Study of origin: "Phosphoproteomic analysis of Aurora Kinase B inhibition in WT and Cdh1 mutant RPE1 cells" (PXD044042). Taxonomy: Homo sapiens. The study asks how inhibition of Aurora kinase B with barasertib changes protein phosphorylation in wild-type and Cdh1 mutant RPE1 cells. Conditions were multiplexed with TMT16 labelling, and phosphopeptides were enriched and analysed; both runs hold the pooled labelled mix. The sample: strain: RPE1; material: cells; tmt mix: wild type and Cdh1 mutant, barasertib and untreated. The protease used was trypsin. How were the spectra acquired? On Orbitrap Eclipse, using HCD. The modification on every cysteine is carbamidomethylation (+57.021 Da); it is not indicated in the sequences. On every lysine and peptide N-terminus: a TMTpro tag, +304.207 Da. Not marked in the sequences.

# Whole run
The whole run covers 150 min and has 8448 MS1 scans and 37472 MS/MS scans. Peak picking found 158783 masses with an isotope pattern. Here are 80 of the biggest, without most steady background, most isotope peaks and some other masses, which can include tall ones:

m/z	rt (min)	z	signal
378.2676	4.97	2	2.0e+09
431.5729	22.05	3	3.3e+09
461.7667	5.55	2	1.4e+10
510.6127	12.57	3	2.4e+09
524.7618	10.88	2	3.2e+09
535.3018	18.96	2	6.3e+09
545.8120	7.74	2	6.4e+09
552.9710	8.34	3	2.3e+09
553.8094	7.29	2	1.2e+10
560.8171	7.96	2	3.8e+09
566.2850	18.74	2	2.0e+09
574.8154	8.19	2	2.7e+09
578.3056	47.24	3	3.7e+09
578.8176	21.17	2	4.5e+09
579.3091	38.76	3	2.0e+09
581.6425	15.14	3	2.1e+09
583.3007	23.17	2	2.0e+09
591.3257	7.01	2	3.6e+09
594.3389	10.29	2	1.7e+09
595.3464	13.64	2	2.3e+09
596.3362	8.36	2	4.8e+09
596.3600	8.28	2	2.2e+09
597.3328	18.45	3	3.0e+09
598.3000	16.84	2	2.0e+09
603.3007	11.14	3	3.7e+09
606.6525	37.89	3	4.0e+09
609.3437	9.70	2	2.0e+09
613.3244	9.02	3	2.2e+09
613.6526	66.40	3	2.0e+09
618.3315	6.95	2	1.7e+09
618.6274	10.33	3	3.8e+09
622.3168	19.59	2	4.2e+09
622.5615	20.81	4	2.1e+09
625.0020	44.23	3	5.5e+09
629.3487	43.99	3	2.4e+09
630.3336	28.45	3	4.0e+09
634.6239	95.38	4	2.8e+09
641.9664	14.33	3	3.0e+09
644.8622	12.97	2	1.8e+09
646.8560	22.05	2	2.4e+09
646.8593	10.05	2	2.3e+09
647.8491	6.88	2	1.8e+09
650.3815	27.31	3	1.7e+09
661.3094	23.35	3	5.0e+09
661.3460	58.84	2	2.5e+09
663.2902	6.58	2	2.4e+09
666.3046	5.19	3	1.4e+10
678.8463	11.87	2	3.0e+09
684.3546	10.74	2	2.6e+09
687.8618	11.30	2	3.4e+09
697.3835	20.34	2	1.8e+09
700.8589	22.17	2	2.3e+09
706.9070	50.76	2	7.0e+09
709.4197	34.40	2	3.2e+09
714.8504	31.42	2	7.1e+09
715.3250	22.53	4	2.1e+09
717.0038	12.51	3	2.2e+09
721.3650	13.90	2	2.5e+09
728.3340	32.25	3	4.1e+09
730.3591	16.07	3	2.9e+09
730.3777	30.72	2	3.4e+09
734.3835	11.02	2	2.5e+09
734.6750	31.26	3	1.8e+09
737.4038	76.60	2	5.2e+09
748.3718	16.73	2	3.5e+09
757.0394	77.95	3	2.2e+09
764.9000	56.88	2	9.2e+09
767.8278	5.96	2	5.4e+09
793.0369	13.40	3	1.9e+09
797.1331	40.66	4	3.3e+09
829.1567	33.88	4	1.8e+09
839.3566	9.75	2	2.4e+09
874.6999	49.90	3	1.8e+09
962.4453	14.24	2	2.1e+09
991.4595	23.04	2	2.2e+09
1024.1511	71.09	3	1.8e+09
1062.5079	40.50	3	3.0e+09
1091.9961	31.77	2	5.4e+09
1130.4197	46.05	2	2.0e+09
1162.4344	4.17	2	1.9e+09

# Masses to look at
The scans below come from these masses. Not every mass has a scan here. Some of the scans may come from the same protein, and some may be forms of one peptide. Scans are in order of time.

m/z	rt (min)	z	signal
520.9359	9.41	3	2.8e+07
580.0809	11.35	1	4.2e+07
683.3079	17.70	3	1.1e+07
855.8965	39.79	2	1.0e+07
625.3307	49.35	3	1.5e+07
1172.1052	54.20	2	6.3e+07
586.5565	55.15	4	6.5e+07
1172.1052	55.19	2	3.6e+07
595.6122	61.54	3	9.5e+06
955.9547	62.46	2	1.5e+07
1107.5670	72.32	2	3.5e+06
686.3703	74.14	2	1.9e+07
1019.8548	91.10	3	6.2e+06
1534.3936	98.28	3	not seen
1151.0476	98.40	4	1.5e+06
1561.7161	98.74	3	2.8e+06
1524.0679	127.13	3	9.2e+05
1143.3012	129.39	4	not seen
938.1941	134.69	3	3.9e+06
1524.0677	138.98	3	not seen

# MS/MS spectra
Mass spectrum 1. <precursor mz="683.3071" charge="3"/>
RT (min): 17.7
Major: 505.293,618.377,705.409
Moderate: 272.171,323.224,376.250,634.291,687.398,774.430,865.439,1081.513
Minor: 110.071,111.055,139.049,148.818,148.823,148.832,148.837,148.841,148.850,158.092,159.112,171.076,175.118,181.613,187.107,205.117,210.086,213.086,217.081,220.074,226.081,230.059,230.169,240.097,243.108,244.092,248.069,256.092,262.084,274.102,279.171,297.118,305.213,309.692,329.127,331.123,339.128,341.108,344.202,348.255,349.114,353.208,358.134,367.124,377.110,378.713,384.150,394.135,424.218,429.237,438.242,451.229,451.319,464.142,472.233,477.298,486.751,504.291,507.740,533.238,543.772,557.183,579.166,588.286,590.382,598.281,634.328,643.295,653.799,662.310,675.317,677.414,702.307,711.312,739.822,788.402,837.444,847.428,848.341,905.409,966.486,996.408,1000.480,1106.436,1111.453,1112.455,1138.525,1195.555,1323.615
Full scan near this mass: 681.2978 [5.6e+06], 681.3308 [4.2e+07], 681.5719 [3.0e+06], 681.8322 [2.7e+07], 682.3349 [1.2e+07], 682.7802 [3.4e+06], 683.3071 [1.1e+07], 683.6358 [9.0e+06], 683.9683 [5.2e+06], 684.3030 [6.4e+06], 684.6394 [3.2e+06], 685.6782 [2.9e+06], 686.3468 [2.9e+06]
Likeliest peptide: AEISCTDNQDGTCSVS
Certainty: 90%
Annotation:
- 205.117: y2
- 376.250: b1
- 505.293: b2
- 618.377: b3
- 705.409: b4
- 865.439: b5
- 966.486: b6
- 1081.513: b7
- 1195.555: b8
- 1323.615: b9
- 187.107: y2-H2O
- 687.398: b4-H2O
- 847.428: b5-H2O
- 348.255: a1
- 477.298: a2
- 590.382: a3
- 677.414: a4
- 837.444: a5
- 217.081: internal-TD
- 220.074: internal-SC-CO
- 230.059: internal-SC-H2O
- 243.108: internal-NQ
- 244.092: internal-QD
- 248.069: internal-SC
- 256.092: internal-DGT-H2O
- 262.084: internal-CT
- 274.102: internal-DGT
- 331.123: internal-TDN
- 349.114: internal-SCT
- 358.134: internal-DNQ
- 377.110: internal-CTD
- 464.142: internal-SCTD
- 305.213: tag ion

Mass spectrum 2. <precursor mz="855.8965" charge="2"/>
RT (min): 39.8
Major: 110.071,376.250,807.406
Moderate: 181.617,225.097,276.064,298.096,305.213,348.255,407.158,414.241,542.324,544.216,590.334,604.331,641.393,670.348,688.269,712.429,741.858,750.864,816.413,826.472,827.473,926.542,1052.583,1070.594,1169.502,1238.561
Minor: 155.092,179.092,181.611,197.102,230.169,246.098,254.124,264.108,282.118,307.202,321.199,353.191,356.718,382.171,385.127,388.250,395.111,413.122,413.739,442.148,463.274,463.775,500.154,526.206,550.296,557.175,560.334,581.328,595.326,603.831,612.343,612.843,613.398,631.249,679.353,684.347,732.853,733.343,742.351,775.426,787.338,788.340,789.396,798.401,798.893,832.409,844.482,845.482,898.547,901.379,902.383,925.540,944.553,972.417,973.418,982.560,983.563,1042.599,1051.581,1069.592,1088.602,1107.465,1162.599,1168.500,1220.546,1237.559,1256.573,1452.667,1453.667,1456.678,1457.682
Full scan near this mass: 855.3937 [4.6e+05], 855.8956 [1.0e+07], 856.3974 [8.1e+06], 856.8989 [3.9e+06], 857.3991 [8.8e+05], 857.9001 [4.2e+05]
Likeliest peptide: APS(ph)VANVGSHCDL
Certainty: 99%
Annotation:
- 407.158: y3
- 544.216: y4
- 631.249: y5
- 688.269: y6
- 787.338: y7
- 901.379: y8
- 972.417: y9
- 376.250: b1
- 526.206: y4-H2O
- 1237.559: y12-H3PO4
- 542.324: b3-H3PO4
- 641.393: b4-H3PO4
- 712.429: b5-H3PO4
- 826.472: b6-H3PO4
- 925.540: b7-H3PO4
- 982.560: b8-H3PO4
- 1069.592: b9-H3PO4
- 603.831: b10-H3PO4²⁺
- 348.255: a1
- 264.108: internal-GSH-H2O
- 282.118: internal-GSH
- 385.127: internal-SHC
- 413.122: internal-HCD
- 442.148: internal-GSHC
- 500.154: internal-SHCD
- 110.071: imm. H
- 305.213: tag ion
- 827.473: b6-H3PO4 13C

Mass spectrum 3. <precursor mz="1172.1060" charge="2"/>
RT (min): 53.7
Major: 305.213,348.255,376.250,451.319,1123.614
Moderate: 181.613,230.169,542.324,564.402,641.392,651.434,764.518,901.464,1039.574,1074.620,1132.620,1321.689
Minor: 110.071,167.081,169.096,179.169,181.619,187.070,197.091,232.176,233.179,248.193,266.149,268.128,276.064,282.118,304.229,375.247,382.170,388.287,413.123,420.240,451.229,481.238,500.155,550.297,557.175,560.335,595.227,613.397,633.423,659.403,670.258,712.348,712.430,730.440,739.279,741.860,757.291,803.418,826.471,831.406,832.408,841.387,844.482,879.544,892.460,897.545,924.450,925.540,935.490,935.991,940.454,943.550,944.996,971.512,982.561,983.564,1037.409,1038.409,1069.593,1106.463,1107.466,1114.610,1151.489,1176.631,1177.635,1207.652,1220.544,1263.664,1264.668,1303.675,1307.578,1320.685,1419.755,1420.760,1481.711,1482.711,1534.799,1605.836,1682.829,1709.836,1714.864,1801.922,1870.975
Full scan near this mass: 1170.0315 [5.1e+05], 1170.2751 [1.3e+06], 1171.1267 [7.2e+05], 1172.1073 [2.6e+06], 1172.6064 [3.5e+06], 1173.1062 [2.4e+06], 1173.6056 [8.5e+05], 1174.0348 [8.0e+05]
Relative to scan 2, the neutral mass is about 632.42 Da heavier. The peaks in common include that scan's b1. Moved by the same mass: that scan's y3 to 1039.574 (y6 here), y4 to 1176.631 (y7 here), y5 to 1263.664 (y8 here), y6 to 1320.685 (y9 here), y7 to 1419.755 (y10 here).
Likeliest peptide: APS(ph)VANVGSHCDLSLK
Certainty: 99%
Annotation:
- 451.319: y1
- 564.402: y2
- 651.434: y3
- 764.518: y4
- 879.544: y5
- 1039.574: y6
- 1176.631: y7
- 1263.664: y8
- 1320.685: y9
- 1419.755: y10
- 376.250: b1
- 924.450: b6
- 633.423: y3-H2O
- 935.490: y15-H3PO4²⁺
- 542.324: b3-H3PO4
- 641.392: b4-H3PO4
- 712.430: b5-H3PO4
- 826.471: b6-H3PO4
- 925.540: b7-H3PO4
- 982.561: b8-H3PO4
- 1069.593: b9-H3PO4
- 1481.711: b12-H3PO4
- 348.255: a1
- 276.064: internal-CD
- 282.118: internal-GSH
- 413.123: internal-HCD
- 500.155: internal-SHCD
- 110.071: imm. H
- 305.213: tag ion
- 983.564: b8-H3PO4 13C
- 1177.635: y7 13C
- 1482.711: b12-H3PO4 13C

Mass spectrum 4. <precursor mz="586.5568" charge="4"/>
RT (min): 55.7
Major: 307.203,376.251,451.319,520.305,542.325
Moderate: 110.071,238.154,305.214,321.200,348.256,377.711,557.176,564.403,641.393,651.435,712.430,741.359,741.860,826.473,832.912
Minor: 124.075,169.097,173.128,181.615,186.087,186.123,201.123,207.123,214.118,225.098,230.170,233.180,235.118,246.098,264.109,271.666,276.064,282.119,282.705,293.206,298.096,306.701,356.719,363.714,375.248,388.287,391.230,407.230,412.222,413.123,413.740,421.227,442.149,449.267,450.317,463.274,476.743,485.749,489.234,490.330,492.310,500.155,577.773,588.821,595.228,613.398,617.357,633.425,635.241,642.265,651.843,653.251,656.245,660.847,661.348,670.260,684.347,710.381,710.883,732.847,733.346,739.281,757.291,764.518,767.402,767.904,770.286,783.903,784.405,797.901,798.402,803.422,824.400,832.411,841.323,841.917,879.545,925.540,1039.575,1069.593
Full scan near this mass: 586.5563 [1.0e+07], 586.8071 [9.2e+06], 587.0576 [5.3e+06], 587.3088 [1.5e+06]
Same neutral mass as scan 3, in a different charge state, but 2 min later. The peaks in common include scan 3's b1, y1, y2, y3, y4, y5 and y6.
Likeliest peptide: APS(ph)VANVGSHCDLSLK
Certainty: 99%
Annotation:
- 451.319: y1
- 564.403: y2
- 282.705: y2²⁺
- 651.435: y3
- 764.518: y4
- 879.545: y5
- 1039.575: y6
- 588.821: y7²⁺
- 660.847: y9²⁺
- 710.381: y10²⁺
- 767.402: y11²⁺
- 376.251: b1
- 633.425: y3-H2O
- 651.843: y9-H2O²⁺
- 542.325: b3-H3PO4
- 641.393: b4-H3PO4
- 712.430: b5-H3PO4
- 826.473: b6-H3PO4
- 925.540: b7-H3PO4
- 1069.593: b9-H3PO4
- 741.359: b12-H3PO4²⁺
- 797.901: b13-H3PO4²⁺
- 348.256: a1
- 173.128: internal-LS-CO
- 186.087: internal-AN
- 186.123: internal-NV-CO
- 201.123: internal-LS
- 214.118: internal-NV
- 225.098: internal-SH
- 264.109: internal-GSH-H2O
- 276.064: internal-CD
- 282.119: internal-GSH
- 298.096: internal-HC
- 413.123: internal-HCD
- 442.149: internal-GSHC
- 500.155: internal-SHCD
- 110.071: imm. H
- 305.214: tag ion
- 661.348: y9²⁺ 13C
- 710.883: y10²⁺ 13C
- 741.860: b12-H3PO4²⁺ 13C

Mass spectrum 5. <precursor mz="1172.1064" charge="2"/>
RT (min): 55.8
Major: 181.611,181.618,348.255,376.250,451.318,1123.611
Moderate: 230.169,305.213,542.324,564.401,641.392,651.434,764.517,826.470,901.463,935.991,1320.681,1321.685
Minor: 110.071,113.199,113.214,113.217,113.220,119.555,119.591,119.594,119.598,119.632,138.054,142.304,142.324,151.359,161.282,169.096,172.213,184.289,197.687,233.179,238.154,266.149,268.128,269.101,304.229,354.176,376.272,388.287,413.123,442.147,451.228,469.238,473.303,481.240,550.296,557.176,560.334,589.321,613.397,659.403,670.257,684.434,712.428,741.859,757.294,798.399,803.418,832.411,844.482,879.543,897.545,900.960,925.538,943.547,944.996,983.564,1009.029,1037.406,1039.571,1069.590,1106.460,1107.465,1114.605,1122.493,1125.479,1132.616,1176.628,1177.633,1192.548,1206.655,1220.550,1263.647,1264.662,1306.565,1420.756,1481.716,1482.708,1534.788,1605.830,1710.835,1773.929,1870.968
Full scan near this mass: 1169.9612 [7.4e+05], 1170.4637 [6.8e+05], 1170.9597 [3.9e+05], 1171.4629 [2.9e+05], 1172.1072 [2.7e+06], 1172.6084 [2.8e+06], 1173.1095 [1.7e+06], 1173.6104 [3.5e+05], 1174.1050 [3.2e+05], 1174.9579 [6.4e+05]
Same neutral mass as scan 4, in a different charge state and at about the same time. The peaks in common include scan 4's b1, y1, y2, y3, y4, y5 and y6.
Likeliest peptide: APS(ph)VANVGSHCDLSLK
Certainty: 85%
Lower-ranked matches: APSVANVGS(ph)HCDLSLK, 15%
Too few site-determining ions to place the modification firmly.
Annotation (first sequence):
- 451.318: y1
- 564.401: y2
- 651.434: y3
- 764.517: y4
- 879.543: y5
- 1039.571: y6
- 1176.628: y7
- 1320.681: y9
- 376.250: b1
- 473.303: b2
- 542.324: b3-H3PO4
- 641.392: b4-H3PO4
- 712.428: b5-H3PO4
- 826.470: b6-H3PO4
- 925.538: b7-H3PO4
- 1069.590: b9-H3PO4
- 1206.655: b10-H3PO4
- 1481.716: b12-H3PO4
- 348.255: a1
- 413.123: internal-HCD
- 442.147: internal-GSHC
- 110.071: imm. H
- 305.213: tag ion
- 1177.633: y7 13C
- 1321.685: y9 13C

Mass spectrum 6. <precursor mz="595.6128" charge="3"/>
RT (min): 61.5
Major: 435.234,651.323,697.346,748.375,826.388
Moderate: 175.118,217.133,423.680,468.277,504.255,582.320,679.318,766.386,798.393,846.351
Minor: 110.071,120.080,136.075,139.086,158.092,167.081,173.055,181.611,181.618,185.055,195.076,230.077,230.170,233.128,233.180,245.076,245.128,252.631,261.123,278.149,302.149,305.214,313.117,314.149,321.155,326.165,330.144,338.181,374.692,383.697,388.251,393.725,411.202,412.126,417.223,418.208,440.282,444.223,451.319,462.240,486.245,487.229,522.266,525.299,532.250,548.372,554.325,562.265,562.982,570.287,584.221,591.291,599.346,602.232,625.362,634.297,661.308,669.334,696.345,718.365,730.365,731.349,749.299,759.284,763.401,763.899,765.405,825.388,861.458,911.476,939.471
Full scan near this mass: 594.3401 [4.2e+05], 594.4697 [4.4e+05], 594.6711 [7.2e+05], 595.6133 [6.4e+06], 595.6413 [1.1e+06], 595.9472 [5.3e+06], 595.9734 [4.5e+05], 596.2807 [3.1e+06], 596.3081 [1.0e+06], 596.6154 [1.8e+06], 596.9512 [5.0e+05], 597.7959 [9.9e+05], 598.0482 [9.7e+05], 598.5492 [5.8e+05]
Likeliest peptide: YGGDEIPFS(ph)PYR
Certainty: 99%
Annotation:
- 175.118: y1
- 338.181: y2
- 435.234: y3
- 602.232: y4
- 749.299: y5
- 846.351: y6
- 423.680: y6²⁺
- 468.277: b1
- 525.299: b2
- 582.320: b3
- 697.346: b4
- 826.388: b5
- 939.471: b6
- 158.092: y1-NH3
- 321.155: y2-NH3
- 417.223: y3-H2O
- 418.208: y3-NH3
- 504.255: y4-H3PO4
- 584.221: y4-H2O
- 252.631: y4-H3PO4²⁺
- 651.323: y5-H3PO4
- 326.165: y5-H3PO4²⁺
- 748.375: y6-H3PO4
- 374.692: y6-H3PO4²⁺
- 861.458: y7-H3PO4
- 440.282: a1
- 554.325: a3
- 798.393: a5
- 911.476: a6
- 173.055: internal-GD
- 217.133: internal-PF-CO
- 230.077: internal-GGD
- 233.128: internal-PY-CO
- 245.076: internal-DE
- 245.128: internal-PF
- 261.123: internal-PY
- 412.126: internal-PFS(ph)
- 120.080: imm. F
- 136.075: imm. Y
- 305.214: tag ion

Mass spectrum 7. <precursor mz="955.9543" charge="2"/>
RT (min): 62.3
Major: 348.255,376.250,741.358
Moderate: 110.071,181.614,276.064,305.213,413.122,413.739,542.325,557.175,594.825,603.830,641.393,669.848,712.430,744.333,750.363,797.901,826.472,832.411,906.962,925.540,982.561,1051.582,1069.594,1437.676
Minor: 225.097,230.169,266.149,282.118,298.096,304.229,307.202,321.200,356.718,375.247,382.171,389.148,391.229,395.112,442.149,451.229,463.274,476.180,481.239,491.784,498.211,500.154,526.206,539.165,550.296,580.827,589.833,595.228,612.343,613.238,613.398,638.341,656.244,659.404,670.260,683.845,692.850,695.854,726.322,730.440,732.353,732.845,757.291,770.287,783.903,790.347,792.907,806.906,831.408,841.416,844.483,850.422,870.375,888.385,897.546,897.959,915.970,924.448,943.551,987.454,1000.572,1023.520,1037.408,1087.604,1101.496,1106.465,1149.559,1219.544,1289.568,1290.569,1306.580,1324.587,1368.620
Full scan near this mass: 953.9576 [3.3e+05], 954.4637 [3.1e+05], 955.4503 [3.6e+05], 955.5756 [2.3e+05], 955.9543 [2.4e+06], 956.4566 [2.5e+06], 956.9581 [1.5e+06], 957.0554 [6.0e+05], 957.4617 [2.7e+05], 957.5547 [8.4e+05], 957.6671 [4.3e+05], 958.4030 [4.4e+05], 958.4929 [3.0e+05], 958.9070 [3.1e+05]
Relative to scan 2, the neutral mass is about 200.12 Da heavier. Shared peaks include that scan's b1. Shifted by that mass: that scan's y4 to 744.333 (y6 here), y6 to 888.385 (y8 here), y7 to 987.454 (y9 here), y8 to 1101.496 (y10 here).
Likeliest peptide: APS(ph)VANVGSHCDLSL
Certainty: 99%
Annotation:
- 744.333: y6
- 888.385: y8
- 987.454: y9
- 1101.496: y10
- 376.250: b1
- 924.448: b6
- 1023.520: b7
- 790.347: b12²⁺
- 726.322: y6-H2O
- 870.375: y8-H2O
- 1437.676: y14-H3PO4
- 542.325: b3-H3PO4
- 641.393: b4-H3PO4
- 712.430: b5-H3PO4
- 826.472: b6-H3PO4
- 925.540: b7-H3PO4
- 982.561: b8-H3PO4
- 1069.594: b9-H3PO4
- 1149.559: b9-H2O
- 603.830: b10-H3PO4²⁺
- 683.845: b11-H3PO4²⁺
- 741.358: b12-H3PO4²⁺
- 797.901: b13-H3PO4²⁺
- 841.416: b14-H3PO4²⁺
- 348.255: a1
- 906.962: precursor-H3PO4²⁺
- 225.097: internal-SH
- 276.064: internal-CD
- 282.118: internal-GSH
- 298.096: internal-HC
- 389.148: internal-CDL
- 413.122: internal-HCD
- 442.149: internal-GSHC
- 476.180: internal-CDLS
- 500.154: internal-SHCD
- 526.206: internal-HCDL
- 110.071: imm. H
- 305.213: tag ion

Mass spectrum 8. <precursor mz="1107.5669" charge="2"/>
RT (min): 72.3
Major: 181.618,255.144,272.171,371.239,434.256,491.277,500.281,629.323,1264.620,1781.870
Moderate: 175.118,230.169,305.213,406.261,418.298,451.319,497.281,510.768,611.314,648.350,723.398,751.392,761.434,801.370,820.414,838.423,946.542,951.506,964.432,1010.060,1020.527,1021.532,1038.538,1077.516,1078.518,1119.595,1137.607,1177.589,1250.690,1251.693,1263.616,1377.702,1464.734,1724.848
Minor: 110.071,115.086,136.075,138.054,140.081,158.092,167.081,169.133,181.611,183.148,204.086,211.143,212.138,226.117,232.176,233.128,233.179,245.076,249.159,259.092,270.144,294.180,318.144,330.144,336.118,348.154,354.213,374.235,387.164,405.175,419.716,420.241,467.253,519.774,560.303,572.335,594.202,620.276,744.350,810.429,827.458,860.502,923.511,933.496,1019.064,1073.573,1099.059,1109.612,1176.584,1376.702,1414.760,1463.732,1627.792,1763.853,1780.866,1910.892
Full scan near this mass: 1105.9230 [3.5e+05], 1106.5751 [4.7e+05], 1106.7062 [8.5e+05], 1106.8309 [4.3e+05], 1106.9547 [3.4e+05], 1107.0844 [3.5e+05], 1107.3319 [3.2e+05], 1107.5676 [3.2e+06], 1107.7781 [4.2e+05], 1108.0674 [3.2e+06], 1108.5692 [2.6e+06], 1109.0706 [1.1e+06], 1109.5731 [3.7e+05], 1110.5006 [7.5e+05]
Likeliest peptide: EGPYSISVLYGDEEVPR
Certainty: 99%
Annotation:
- 175.118: y1
- 272.171: y2
- 371.239: y3
- 500.281: y4
- 629.323: y5
- 744.350: y6
- 801.370: y7
- 964.432: y8
- 1077.516: y9
- 1176.584: y10
- 1263.616: y11
- 1376.702: y12
- 1463.732: y13
- 1780.866: y16
- 434.256: b1
- 491.277: b2
- 751.392: b4
- 838.423: b5
- 951.506: b6
- 1038.538: b7
- 1137.607: b8
- 1250.690: b9
- 158.092: y1-NH3
- 255.144: y2-NH3
- 354.213: y3-NH3
- 611.314: y5-H2O
- 1763.853: y16-NH3
- 820.414: b5-H2O
- 933.496: b6-H2O
- 1020.527: b7-H2O
- 1119.595: b8-H2O
- 406.261: a1
- 723.398: a4
- 810.429: a5
- 923.511: a6
- 1109.612: a8
- 245.076: internal-DE
- 259.092: internal-EE
- 318.144: internal-GPY
- 330.144: internal-PYS-H2O
- 336.118: internal-YGD
- 348.154: internal-PYS
- 405.175: internal-GPYS
- 136.075: imm. Y
- 305.213: tag ion
- 1021.532: b7-H2O 13C
- 1078.518: y9 13C
- 1177.589: y10 13C
- 1251.693: b9 13C
- 1264.620: y11 13C
- 1377.702: y12 13C

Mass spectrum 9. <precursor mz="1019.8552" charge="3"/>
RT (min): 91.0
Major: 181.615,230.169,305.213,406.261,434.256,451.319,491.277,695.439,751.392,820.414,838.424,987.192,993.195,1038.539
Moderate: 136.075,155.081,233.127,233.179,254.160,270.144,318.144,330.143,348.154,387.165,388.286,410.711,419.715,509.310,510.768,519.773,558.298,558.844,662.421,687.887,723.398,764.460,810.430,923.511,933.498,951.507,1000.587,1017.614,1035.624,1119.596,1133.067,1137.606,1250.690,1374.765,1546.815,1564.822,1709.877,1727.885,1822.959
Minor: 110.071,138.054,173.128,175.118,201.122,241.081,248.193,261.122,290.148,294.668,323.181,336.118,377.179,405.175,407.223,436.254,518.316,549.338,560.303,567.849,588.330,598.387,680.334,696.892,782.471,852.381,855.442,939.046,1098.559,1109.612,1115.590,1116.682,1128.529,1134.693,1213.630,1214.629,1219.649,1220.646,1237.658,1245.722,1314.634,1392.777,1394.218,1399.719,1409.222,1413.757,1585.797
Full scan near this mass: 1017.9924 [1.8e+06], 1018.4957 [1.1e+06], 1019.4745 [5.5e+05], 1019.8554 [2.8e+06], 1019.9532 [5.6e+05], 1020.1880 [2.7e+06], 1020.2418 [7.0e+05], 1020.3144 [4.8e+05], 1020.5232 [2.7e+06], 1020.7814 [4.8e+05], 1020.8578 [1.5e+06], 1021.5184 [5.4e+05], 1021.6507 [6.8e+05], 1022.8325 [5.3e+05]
Compared with scan 8, this peptide measures about 843.42 Da heavier. The peaks in common include scan 8's b1, b2, b4, b5, b6, b7, b8 and b9. Moved by the same mass: scan 8's y2 to 1115.590 (y6 here).
Likeliest peptide: EGPYSISVLYGDEEVPRS(ph)PFK
Certainty: 99%
Annotation:
- 451.319: y1
- 598.387: y2
- 695.439: y3
- 1115.590: y6
- 558.298: y6²⁺
- 434.256: b1
- 491.277: b2
- 588.330: b3
- 751.392: b4
- 838.424: b5
- 951.507: b6
- 1038.539: b7
- 1137.606: b8
- 1250.690: b9
- 1413.757: b10
- 1585.797: b12
- 1098.559: b17²⁺
- 764.460: y4-H3PO4
- 1017.614: y6-H3PO4
- 509.310: y6-H3PO4²⁺
- 1116.682: y7-H3PO4
- 558.844: y7-H3PO4²⁺
- 1245.722: y8-H3PO4
- 1374.765: y9-H3PO4
- 687.887: y9-H3PO4²⁺
- 1546.815: y11-H3PO4
- 1709.877: y12-H3PO4
- 855.442: y12-H3PO4²⁺
- 1822.959: y13-H3PO4
- 820.414: b5-H2O
- 933.498: b6-H2O
- 1119.596: b8-H2O
- 1133.067: b18-H3PO4²⁺
- 406.261: a1
- 723.398: a4
- 810.430: a5
- 923.511: a6
- 1109.612: a8
- 987.192: precursor-H3PO4³⁺
- 155.081: internal-GP
- 173.128: internal-SI-CO
- 201.122: internal-SI
- 233.127: internal-PY-CO
- 254.160: internal-PR
- 261.122: internal-PY
- 318.144: internal-GPY
- 330.143: internal-PYS-H2O
- 336.118: internal-YGD
- 348.154: internal-PYS
- 405.175: internal-GPYS
- 136.075: imm. Y
- 305.213: tag ion

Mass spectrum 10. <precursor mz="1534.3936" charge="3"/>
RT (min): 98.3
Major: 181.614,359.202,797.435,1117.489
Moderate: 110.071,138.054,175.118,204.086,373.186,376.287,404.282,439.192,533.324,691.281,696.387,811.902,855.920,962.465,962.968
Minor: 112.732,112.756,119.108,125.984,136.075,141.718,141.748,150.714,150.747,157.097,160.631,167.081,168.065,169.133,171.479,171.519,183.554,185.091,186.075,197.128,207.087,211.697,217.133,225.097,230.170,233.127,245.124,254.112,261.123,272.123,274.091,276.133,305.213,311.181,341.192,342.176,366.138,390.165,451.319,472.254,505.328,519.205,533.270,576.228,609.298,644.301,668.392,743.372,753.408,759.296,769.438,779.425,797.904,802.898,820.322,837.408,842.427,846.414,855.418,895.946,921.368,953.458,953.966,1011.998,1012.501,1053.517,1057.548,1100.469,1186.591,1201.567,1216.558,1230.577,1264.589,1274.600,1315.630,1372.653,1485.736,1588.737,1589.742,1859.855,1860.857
Likeliest peptide: VEYTPYEEGLHSVDVTYDGSPVPSSPFQVPVTEGCDPSR
Certainty: 99%
Annotation:
- 175.118: y1
- 359.202: y3
- 691.281: y6
- 820.322: y7
- 921.368: y8
- 1117.489: y10
- 1216.558: y11
- 1588.737: y14
- 1859.855: y17
- 404.282: b1
- 533.324: b2
- 696.387: b3
- 797.435: b4
- 1057.548: b6
- 1186.591: b7
- 1315.630: b8
- 1372.653: b9
- 1485.736: b10
- 811.902: b11²⁺
- 855.418: b12²⁺
- 962.465: b14²⁺
- 1011.998: b15²⁺
- 1201.567: b18²⁺
- 245.124: y2-NH3
- 341.192: y3-H2O
- 342.176: y3-NH3
- 1100.469: y10-NH3
- 779.425: b4-H2O
- 802.898: b11-H2O²⁺
- 846.414: b12-H2O²⁺
- 895.946: b13-H2O²⁺
- 953.458: b14-H2O²⁺
- 1053.517: b16-H2O²⁺
- 1264.589: b20-H2O²⁺
- 376.287: a1
- 505.328: a2
- 668.392: a3
- 769.438: a4
- 157.097: internal-SP-CO
- 167.081: internal-SP-H2O
- 169.133: internal-PV-CO
- 185.091: internal-SP
- 197.128: internal-PV
- 207.087: internal-HS-H2O
- 225.097: internal-HS
- 233.127: internal-PY-CO
- 254.112: internal-PSS-H2O
- 261.123: internal-PY
- 272.123: internal-PSS
- 276.133: internal-FQ
- 373.186: internal-PFQ
- 390.165: internal-PYE
- 439.192: internal-HSVD
- 472.254: internal-PFQV
- 519.205: internal-PYEE
- 576.228: internal-PYEEG
- 644.301: internal-PSSPFQ
- 110.071: imm. H
- 136.075: imm. Y
- 305.213: tag ion
- 855.920: b12²⁺ 13C
- 953.966: b14-H2O²⁺ 13C
- 962.968: b14²⁺ 13C
- 1012.501: b15²⁺ 13C
- 1589.742: y14 13C
- 1860.857: y17 13C

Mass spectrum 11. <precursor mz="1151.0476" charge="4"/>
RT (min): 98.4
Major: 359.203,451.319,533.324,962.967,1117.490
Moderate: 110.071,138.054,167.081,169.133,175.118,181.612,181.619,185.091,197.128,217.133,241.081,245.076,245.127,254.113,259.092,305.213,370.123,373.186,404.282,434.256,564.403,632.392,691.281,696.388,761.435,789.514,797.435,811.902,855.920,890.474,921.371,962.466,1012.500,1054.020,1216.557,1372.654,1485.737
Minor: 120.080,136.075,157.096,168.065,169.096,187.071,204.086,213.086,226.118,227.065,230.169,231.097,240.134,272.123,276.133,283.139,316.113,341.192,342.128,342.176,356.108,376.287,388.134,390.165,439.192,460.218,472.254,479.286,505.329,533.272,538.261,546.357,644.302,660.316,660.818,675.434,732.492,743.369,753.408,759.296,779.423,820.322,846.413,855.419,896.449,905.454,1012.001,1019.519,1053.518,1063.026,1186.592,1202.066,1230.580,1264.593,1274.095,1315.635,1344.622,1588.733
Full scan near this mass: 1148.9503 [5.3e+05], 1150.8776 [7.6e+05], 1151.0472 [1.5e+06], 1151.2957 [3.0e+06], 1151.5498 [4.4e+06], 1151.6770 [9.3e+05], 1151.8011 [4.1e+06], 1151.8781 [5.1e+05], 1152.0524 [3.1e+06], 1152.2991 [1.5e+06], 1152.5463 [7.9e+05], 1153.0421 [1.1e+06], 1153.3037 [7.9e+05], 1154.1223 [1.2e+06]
Same neutral mass as scan 10, in a different charge state and at about the same time. The peaks in common include scan 10's y1, y3, y6, y7, y8, y10, y11 and y14.
Likeliest peptide: VEYTPYEEGLHSVDVTYDGSPVPSSPFQVPVTEGCDPSR
Certainty: 99%
Annotation:
- 175.118: y1
- 359.203: y3
- 691.281: y6
- 820.322: y7
- 921.371: y8
- 1117.490: y10
- 1216.557: y11
- 1344.622: y12
- 1588.733: y14
- 404.282: b1
- 533.324: b2
- 696.388: b3
- 797.435: b4
- 1186.592: b7
- 1315.635: b8
- 1372.654: b9
- 1485.737: b10
- 811.902: b11²⁺
- 855.419: b12²⁺
- 962.466: b14²⁺
- 1012.001: b15²⁺
- 341.192: y3-H2O
- 342.176: y3-NH3
- 779.423: b4-H2O
- 846.413: b12-H2O²⁺
- 1053.518: b16-H2O²⁺
- 1264.593: b20-H2O²⁺
- 376.287: a1
- 505.329: a2
- 157.096: internal-SP-CO
- 167.081: internal-SP-H2O
- 169.133: internal-PV-CO
- 185.091: internal-SP
- 187.071: internal-EG
- 197.128: internal-PV
- 213.086: internal-DP
- 217.133: internal-PF-CO
- 231.097: internal-TE
- 241.081: internal-EE-H2O
- 245.127: internal-PF
- 254.113: internal-PSS-H2O
- 259.092: internal-EE
- 272.123: internal-PSS
- 276.133: internal-FQ
- 316.113: internal-EEG
- 373.186: internal-PFQ
- 390.165: internal-PYE
- 439.192: internal-HSVD
- 460.218: internal-SPFQ
- 472.254: internal-PFQV
- 644.302: internal-PSSPFQ
- 110.071: imm. H
- 120.080: imm. F
- 136.075: imm. Y
- 305.213: tag ion
- 962.967: b14²⁺ 13C
- 1012.500: b15²⁺ 13C
- 1054.020: b16-H2O²⁺ 13C

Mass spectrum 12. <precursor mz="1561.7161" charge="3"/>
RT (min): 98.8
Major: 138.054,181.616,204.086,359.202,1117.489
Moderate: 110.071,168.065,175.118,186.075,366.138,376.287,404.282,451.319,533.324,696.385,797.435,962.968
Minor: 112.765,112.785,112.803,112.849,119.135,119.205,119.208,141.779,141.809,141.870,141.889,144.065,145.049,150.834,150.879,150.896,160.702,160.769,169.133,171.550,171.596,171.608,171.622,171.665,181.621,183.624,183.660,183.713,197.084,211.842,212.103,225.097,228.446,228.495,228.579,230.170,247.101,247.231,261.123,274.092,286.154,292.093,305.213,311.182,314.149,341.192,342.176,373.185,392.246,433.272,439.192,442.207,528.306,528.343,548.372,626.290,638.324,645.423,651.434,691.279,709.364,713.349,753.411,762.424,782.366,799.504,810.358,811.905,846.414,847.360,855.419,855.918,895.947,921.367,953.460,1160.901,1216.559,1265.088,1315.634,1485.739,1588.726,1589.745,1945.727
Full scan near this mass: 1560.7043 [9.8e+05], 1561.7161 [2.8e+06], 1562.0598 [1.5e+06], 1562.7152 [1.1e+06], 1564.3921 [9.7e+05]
Likeliest peptide: VEYTPYEEGLHS(ph)VDVTYDGSPVPSSPFQVPVTEGCDPSR with an M+2 precursor
Certainty: 60%
Lower-ranked matches: VEYTPYEEGLHSVDVTYDGSPVPSS(ph)PFQVPVTEGCDPSR with an M+2 precursor, 15%; VEYTPYEEGLHSVDVTYDGS(ph)PVPSSPFQVPVTEGCDPSR with an M+2 precursor, 5%
Too few site-determining ions to place the modification firmly.
Annotation (first sequence):
- 175.118: y1
- 359.202: y3
- 691.279: y6
- 921.367: y8
- 1117.489: y10
- 1216.559: y11
- 1588.726: y14
- 404.282: b1
- 533.324: b2
- 696.385: b3
- 797.435: b4
- 1315.634: b8
- 1485.739: b10
- 811.905: b11²⁺
- 341.192: y3-H2O
- 342.176: y3-NH3
- 846.414: b12-H3PO4²⁺
- 895.947: b13-H3PO4²⁺
- 953.460: b14-H3PO4²⁺
- 376.287: a1
- 373.185: internal-PFQ
- 110.071: imm. H
- 305.213: tag ion

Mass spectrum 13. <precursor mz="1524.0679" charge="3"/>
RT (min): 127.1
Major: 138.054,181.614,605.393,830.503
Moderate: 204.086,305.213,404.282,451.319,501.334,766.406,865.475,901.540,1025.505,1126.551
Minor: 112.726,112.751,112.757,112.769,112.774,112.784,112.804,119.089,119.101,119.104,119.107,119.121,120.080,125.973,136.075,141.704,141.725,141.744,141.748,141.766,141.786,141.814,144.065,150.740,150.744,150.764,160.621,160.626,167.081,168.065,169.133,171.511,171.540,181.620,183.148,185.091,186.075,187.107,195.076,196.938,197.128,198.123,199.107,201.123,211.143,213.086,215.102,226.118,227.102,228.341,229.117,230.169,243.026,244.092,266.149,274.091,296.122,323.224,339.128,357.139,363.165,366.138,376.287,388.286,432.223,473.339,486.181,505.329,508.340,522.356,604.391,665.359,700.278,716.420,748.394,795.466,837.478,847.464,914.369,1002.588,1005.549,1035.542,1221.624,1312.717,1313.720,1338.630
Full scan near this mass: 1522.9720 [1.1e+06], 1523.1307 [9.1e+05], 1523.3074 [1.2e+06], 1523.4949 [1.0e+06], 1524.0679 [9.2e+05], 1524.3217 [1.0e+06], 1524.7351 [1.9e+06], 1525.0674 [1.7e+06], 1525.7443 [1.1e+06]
Likeliest peptide: VTCTVCTPDGSEVDVDVVENEDGTFDIFYTAPQPGK
Certainty: 90%
Annotation:
- 451.319: y1
- 508.340: y2
- 605.393: y3
- 830.503: y5
- 901.540: y6
- 1002.588: y7
- 1312.717: y9
- 404.282: b1
- 505.329: b2
- 665.359: b3
- 766.406: b4
- 865.475: b5
- 1025.505: b6
- 1126.551: b7
- 1338.630: b9
- 716.420: y4-NH3
- 748.394: b4-H2O
- 847.464: b5-H2O
- 376.287: a1
- 837.478: a5
- 185.091: internal-PD-CO
- 187.107: internal-VD-CO
- 198.123: internal-PQ-CO
- 199.107: internal-TP
- 201.123: internal-TV
- 213.086: internal-PD
- 215.102: internal-VD
- 226.118: internal-PQ
- 229.117: internal-EV
- 244.092: internal-EN
- 357.139: internal-PDGS
- 486.181: internal-PDGSE
- 120.080: imm. F
- 136.075: imm. Y
- 305.213: tag ion
- 1313.720: y9 13C

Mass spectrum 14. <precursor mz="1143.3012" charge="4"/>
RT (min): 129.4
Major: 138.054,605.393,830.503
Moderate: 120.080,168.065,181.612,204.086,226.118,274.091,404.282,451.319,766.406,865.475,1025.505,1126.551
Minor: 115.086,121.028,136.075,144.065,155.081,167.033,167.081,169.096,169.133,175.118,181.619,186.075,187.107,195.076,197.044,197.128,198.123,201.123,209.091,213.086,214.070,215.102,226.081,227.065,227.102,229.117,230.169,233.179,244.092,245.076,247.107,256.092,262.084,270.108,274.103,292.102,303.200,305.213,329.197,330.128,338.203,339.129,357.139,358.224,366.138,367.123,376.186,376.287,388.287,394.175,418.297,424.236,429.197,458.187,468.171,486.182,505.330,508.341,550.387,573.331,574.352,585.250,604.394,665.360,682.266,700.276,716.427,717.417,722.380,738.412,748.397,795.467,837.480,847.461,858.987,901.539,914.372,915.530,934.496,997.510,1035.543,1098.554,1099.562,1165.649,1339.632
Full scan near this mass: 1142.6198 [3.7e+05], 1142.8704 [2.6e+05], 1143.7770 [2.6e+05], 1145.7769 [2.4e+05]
Same neutral mass as scan 13, at another charge, but 2 min later. Shared peaks include that scan's b5, b6, b7, y1, y2, y3, y5 and y6.
Likeliest peptide: VTCTVCTPDGSEVDVDVVENEDGTFDIFYTAPQPGK
Certainty: 90%
Annotation:
- 451.319: y1
- 508.341: y2
- 605.393: y3
- 303.200: y3²⁺
- 830.503: y5
- 901.539: y6
- 1165.649: y8
- 404.282: b1
- 505.330: b2
- 665.360: b3
- 766.406: b4
- 865.475: b5
- 1025.505: b6
- 1126.551: b7
- 716.427: y4-NH3
- 748.397: b4-H2O
- 847.461: b5-H2O
- 376.287: a1
- 738.412: a4
- 837.480: a5
- 997.510: a6
- 1098.554: a7
- 155.081: internal-PG
- 169.096: internal-AP
- 187.107: internal-VD-CO
- 198.123: internal-PQ-CO
- 201.123: internal-TV
- 213.086: internal-PD
- 215.102: internal-VD
- 226.081: internal-EN-H2O
- 226.118: internal-PQ
- 227.065: internal-ED-H2O
- 229.117: internal-EV
- 244.092: internal-EN
- 245.076: internal-ED
- 256.092: internal-GSE-H2O
- 262.084: internal-TC
- 270.108: internal-PDG
- 274.103: internal-GSE
- 330.128: internal-DVD
- 357.139: internal-PDGS
- 376.186: internal-FDI
- 429.197: internal-VDVD
- 486.182: internal-PDGSE
- 585.250: internal-PDGSEV
- 120.080: imm. F
- 136.075: imm. Y
- 305.213: tag ion
- 1099.562: a7 13C

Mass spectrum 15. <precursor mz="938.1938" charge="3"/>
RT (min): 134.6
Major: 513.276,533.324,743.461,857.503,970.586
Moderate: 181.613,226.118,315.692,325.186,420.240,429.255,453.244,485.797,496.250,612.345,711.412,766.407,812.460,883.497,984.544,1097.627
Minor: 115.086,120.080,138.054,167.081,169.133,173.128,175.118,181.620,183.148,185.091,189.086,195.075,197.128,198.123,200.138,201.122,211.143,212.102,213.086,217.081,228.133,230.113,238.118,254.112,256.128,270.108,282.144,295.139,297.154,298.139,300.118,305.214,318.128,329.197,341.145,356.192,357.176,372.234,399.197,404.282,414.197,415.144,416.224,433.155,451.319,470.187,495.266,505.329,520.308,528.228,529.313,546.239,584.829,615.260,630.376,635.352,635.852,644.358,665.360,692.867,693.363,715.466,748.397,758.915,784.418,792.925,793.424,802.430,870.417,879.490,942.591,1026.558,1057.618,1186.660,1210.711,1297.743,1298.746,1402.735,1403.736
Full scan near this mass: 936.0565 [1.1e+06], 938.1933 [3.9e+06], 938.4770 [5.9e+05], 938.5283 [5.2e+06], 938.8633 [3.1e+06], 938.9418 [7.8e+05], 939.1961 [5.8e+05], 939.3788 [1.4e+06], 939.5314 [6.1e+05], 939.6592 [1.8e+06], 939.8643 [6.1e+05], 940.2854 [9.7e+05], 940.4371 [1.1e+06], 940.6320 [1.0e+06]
Likeliest peptide: DIPINISETDLSLLTATVVPPSGR
Certainty: 99%
Annotation:
- 175.118: y1
- 416.224: y4
- 513.276: y5
- 612.345: y6
- 711.412: y7
- 812.460: y8
- 883.497: y9
- 984.544: y10
- 1097.627: y11
- 1210.711: y12
- 1297.743: y13
- 420.240: b1
- 533.324: b2
- 630.376: b3
- 743.461: b4
- 857.503: b5
- 970.586: b6
- 1057.618: b7
- 1186.660: b8
- 1402.735: b10
- 399.197: y4-NH3
- 495.266: y5-H2O
- 496.250: y5-NH3
- 1026.558: y20-H2O²⁺
- 505.329: a2
- 715.466: a4
- 942.591: a6
- 167.081: internal-PS-H2O
- 169.133: internal-VP-CO
- 173.128: internal-IS-CO
- 183.148: internal-IP-CO
- 185.091: internal-PS
- 189.086: internal-SE-CO
- 197.128: internal-VP
- 200.138: internal-IN-CO
- 201.122: internal-IS
- 211.143: internal-IP
- 217.081: internal-SE
- 228.133: internal-IN
- 282.144: internal-PPS
- 300.118: internal-SET-H2O
- 318.128: internal-SET
- 325.186: internal-PIN
- 433.155: internal-SETD
- 305.214: tag ion
- 1298.746: y13 13C
- 1403.736: b10 13C

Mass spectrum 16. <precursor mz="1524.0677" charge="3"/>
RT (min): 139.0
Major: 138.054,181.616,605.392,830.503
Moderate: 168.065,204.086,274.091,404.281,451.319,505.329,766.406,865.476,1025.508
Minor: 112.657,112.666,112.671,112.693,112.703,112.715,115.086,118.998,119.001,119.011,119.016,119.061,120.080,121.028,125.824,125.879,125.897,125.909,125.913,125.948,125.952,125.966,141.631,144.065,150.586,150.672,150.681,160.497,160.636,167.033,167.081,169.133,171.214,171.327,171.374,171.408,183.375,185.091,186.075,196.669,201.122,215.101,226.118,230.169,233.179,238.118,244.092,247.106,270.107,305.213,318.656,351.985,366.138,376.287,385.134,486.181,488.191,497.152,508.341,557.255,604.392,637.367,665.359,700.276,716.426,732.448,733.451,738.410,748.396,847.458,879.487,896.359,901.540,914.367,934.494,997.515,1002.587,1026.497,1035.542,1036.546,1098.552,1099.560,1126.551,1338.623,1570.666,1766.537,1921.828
Same precursor as scan 13, but 12 min later. The peaks in common include scan 13's b7, b9, y1, y2, y3, y5, y6 and y7.
Likeliest peptide: VTCTVCTPDGSEVDVDVVENEDGTFDIFYTAPQPGK
Certainty: 90%
Annotation:
- 451.319: y1
- 508.341: y2
- 605.392: y3
- 733.451: y4
- 830.503: y5
- 901.540: y6
- 1002.587: y7
- 404.281: b1
- 505.329: b2
- 665.359: b3
- 766.406: b4
- 865.476: b5
- 1025.508: b6
- 1126.551: b7
- 1338.623: b9
- 716.426: y4-NH3
- 748.396: b4-H2O
- 847.458: b5-H2O
- 376.287: a1
- 637.367: a3
- 738.410: a4
- 997.515: a6
- 1098.552: a7
- 270.107: internal-PDG
- 486.181: internal-PDGSE
- 120.080: imm. F
- 305.213: tag ion
- 1099.560: a7 13C

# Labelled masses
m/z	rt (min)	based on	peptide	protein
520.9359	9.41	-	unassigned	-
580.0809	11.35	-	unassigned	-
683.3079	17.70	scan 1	AEISCTDNQDGTCSVS	FLNA
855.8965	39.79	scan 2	APS(ph)VANVGSHCDL	FLNA
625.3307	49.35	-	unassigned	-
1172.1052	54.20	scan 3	APS(ph)VANVGSHCDLSLK	FLNA
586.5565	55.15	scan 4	APS(ph)VANVGSHCDLSLK	FLNA
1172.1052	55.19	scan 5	APS(ph)VANVGSHCDLSLK (site uncertain)	FLNA
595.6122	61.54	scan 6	YGGDEIPFS(ph)PYR	FLNA
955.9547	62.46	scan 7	APS(ph)VANVGSHCDLSL	FLNA
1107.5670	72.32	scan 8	EGPYSISVLYGDEEVPR	FLNA
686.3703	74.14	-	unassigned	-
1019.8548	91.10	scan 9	EGPYSISVLYGDEEVPRS(ph)PFK	FLNA
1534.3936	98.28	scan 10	VEYTPYEEGLHSVDVTYDGSPVPSSPFQVPVTEGCDPSR	FLNA
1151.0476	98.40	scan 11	VEYTPYEEGLHSVDVTYDGSPVPSSPFQVPVTEGCDPSR	FLNA
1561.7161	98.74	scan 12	VEYTPYEEGLHS(ph)VDVTYDGSPVPSSPFQVPVTEGCDPSR with an M+2 precursor (site uncertain)	FLNA
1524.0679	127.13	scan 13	VTCTVCTPDGSEVDVDVVENEDGTFDIFYTAPQPGK	FLNA
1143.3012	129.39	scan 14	VTCTVCTPDGSEVDVDVVENEDGTFDIFYTAPQPGK	FLNA
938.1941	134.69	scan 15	DIPINISETDLSLLTATVVPPSGR	FLNA
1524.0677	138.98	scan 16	VTCTVCTPDGSEVDVDVVENEDGTFDIFYTAPQPGK	FLNA

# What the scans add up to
- Scans 1, 2, 3, 4, 5, 6, 7, 8, 9, 10, 11, 12, 13, 14, 15 and 16: 10 peptides of Filamin-A (FLNA, P21333). These scans cover residues 1319-1357, 1516-1536, 1622-1633, 1684-1719, 1908-1923, 1970-1993 and 2150-2165 of its 2647 residues.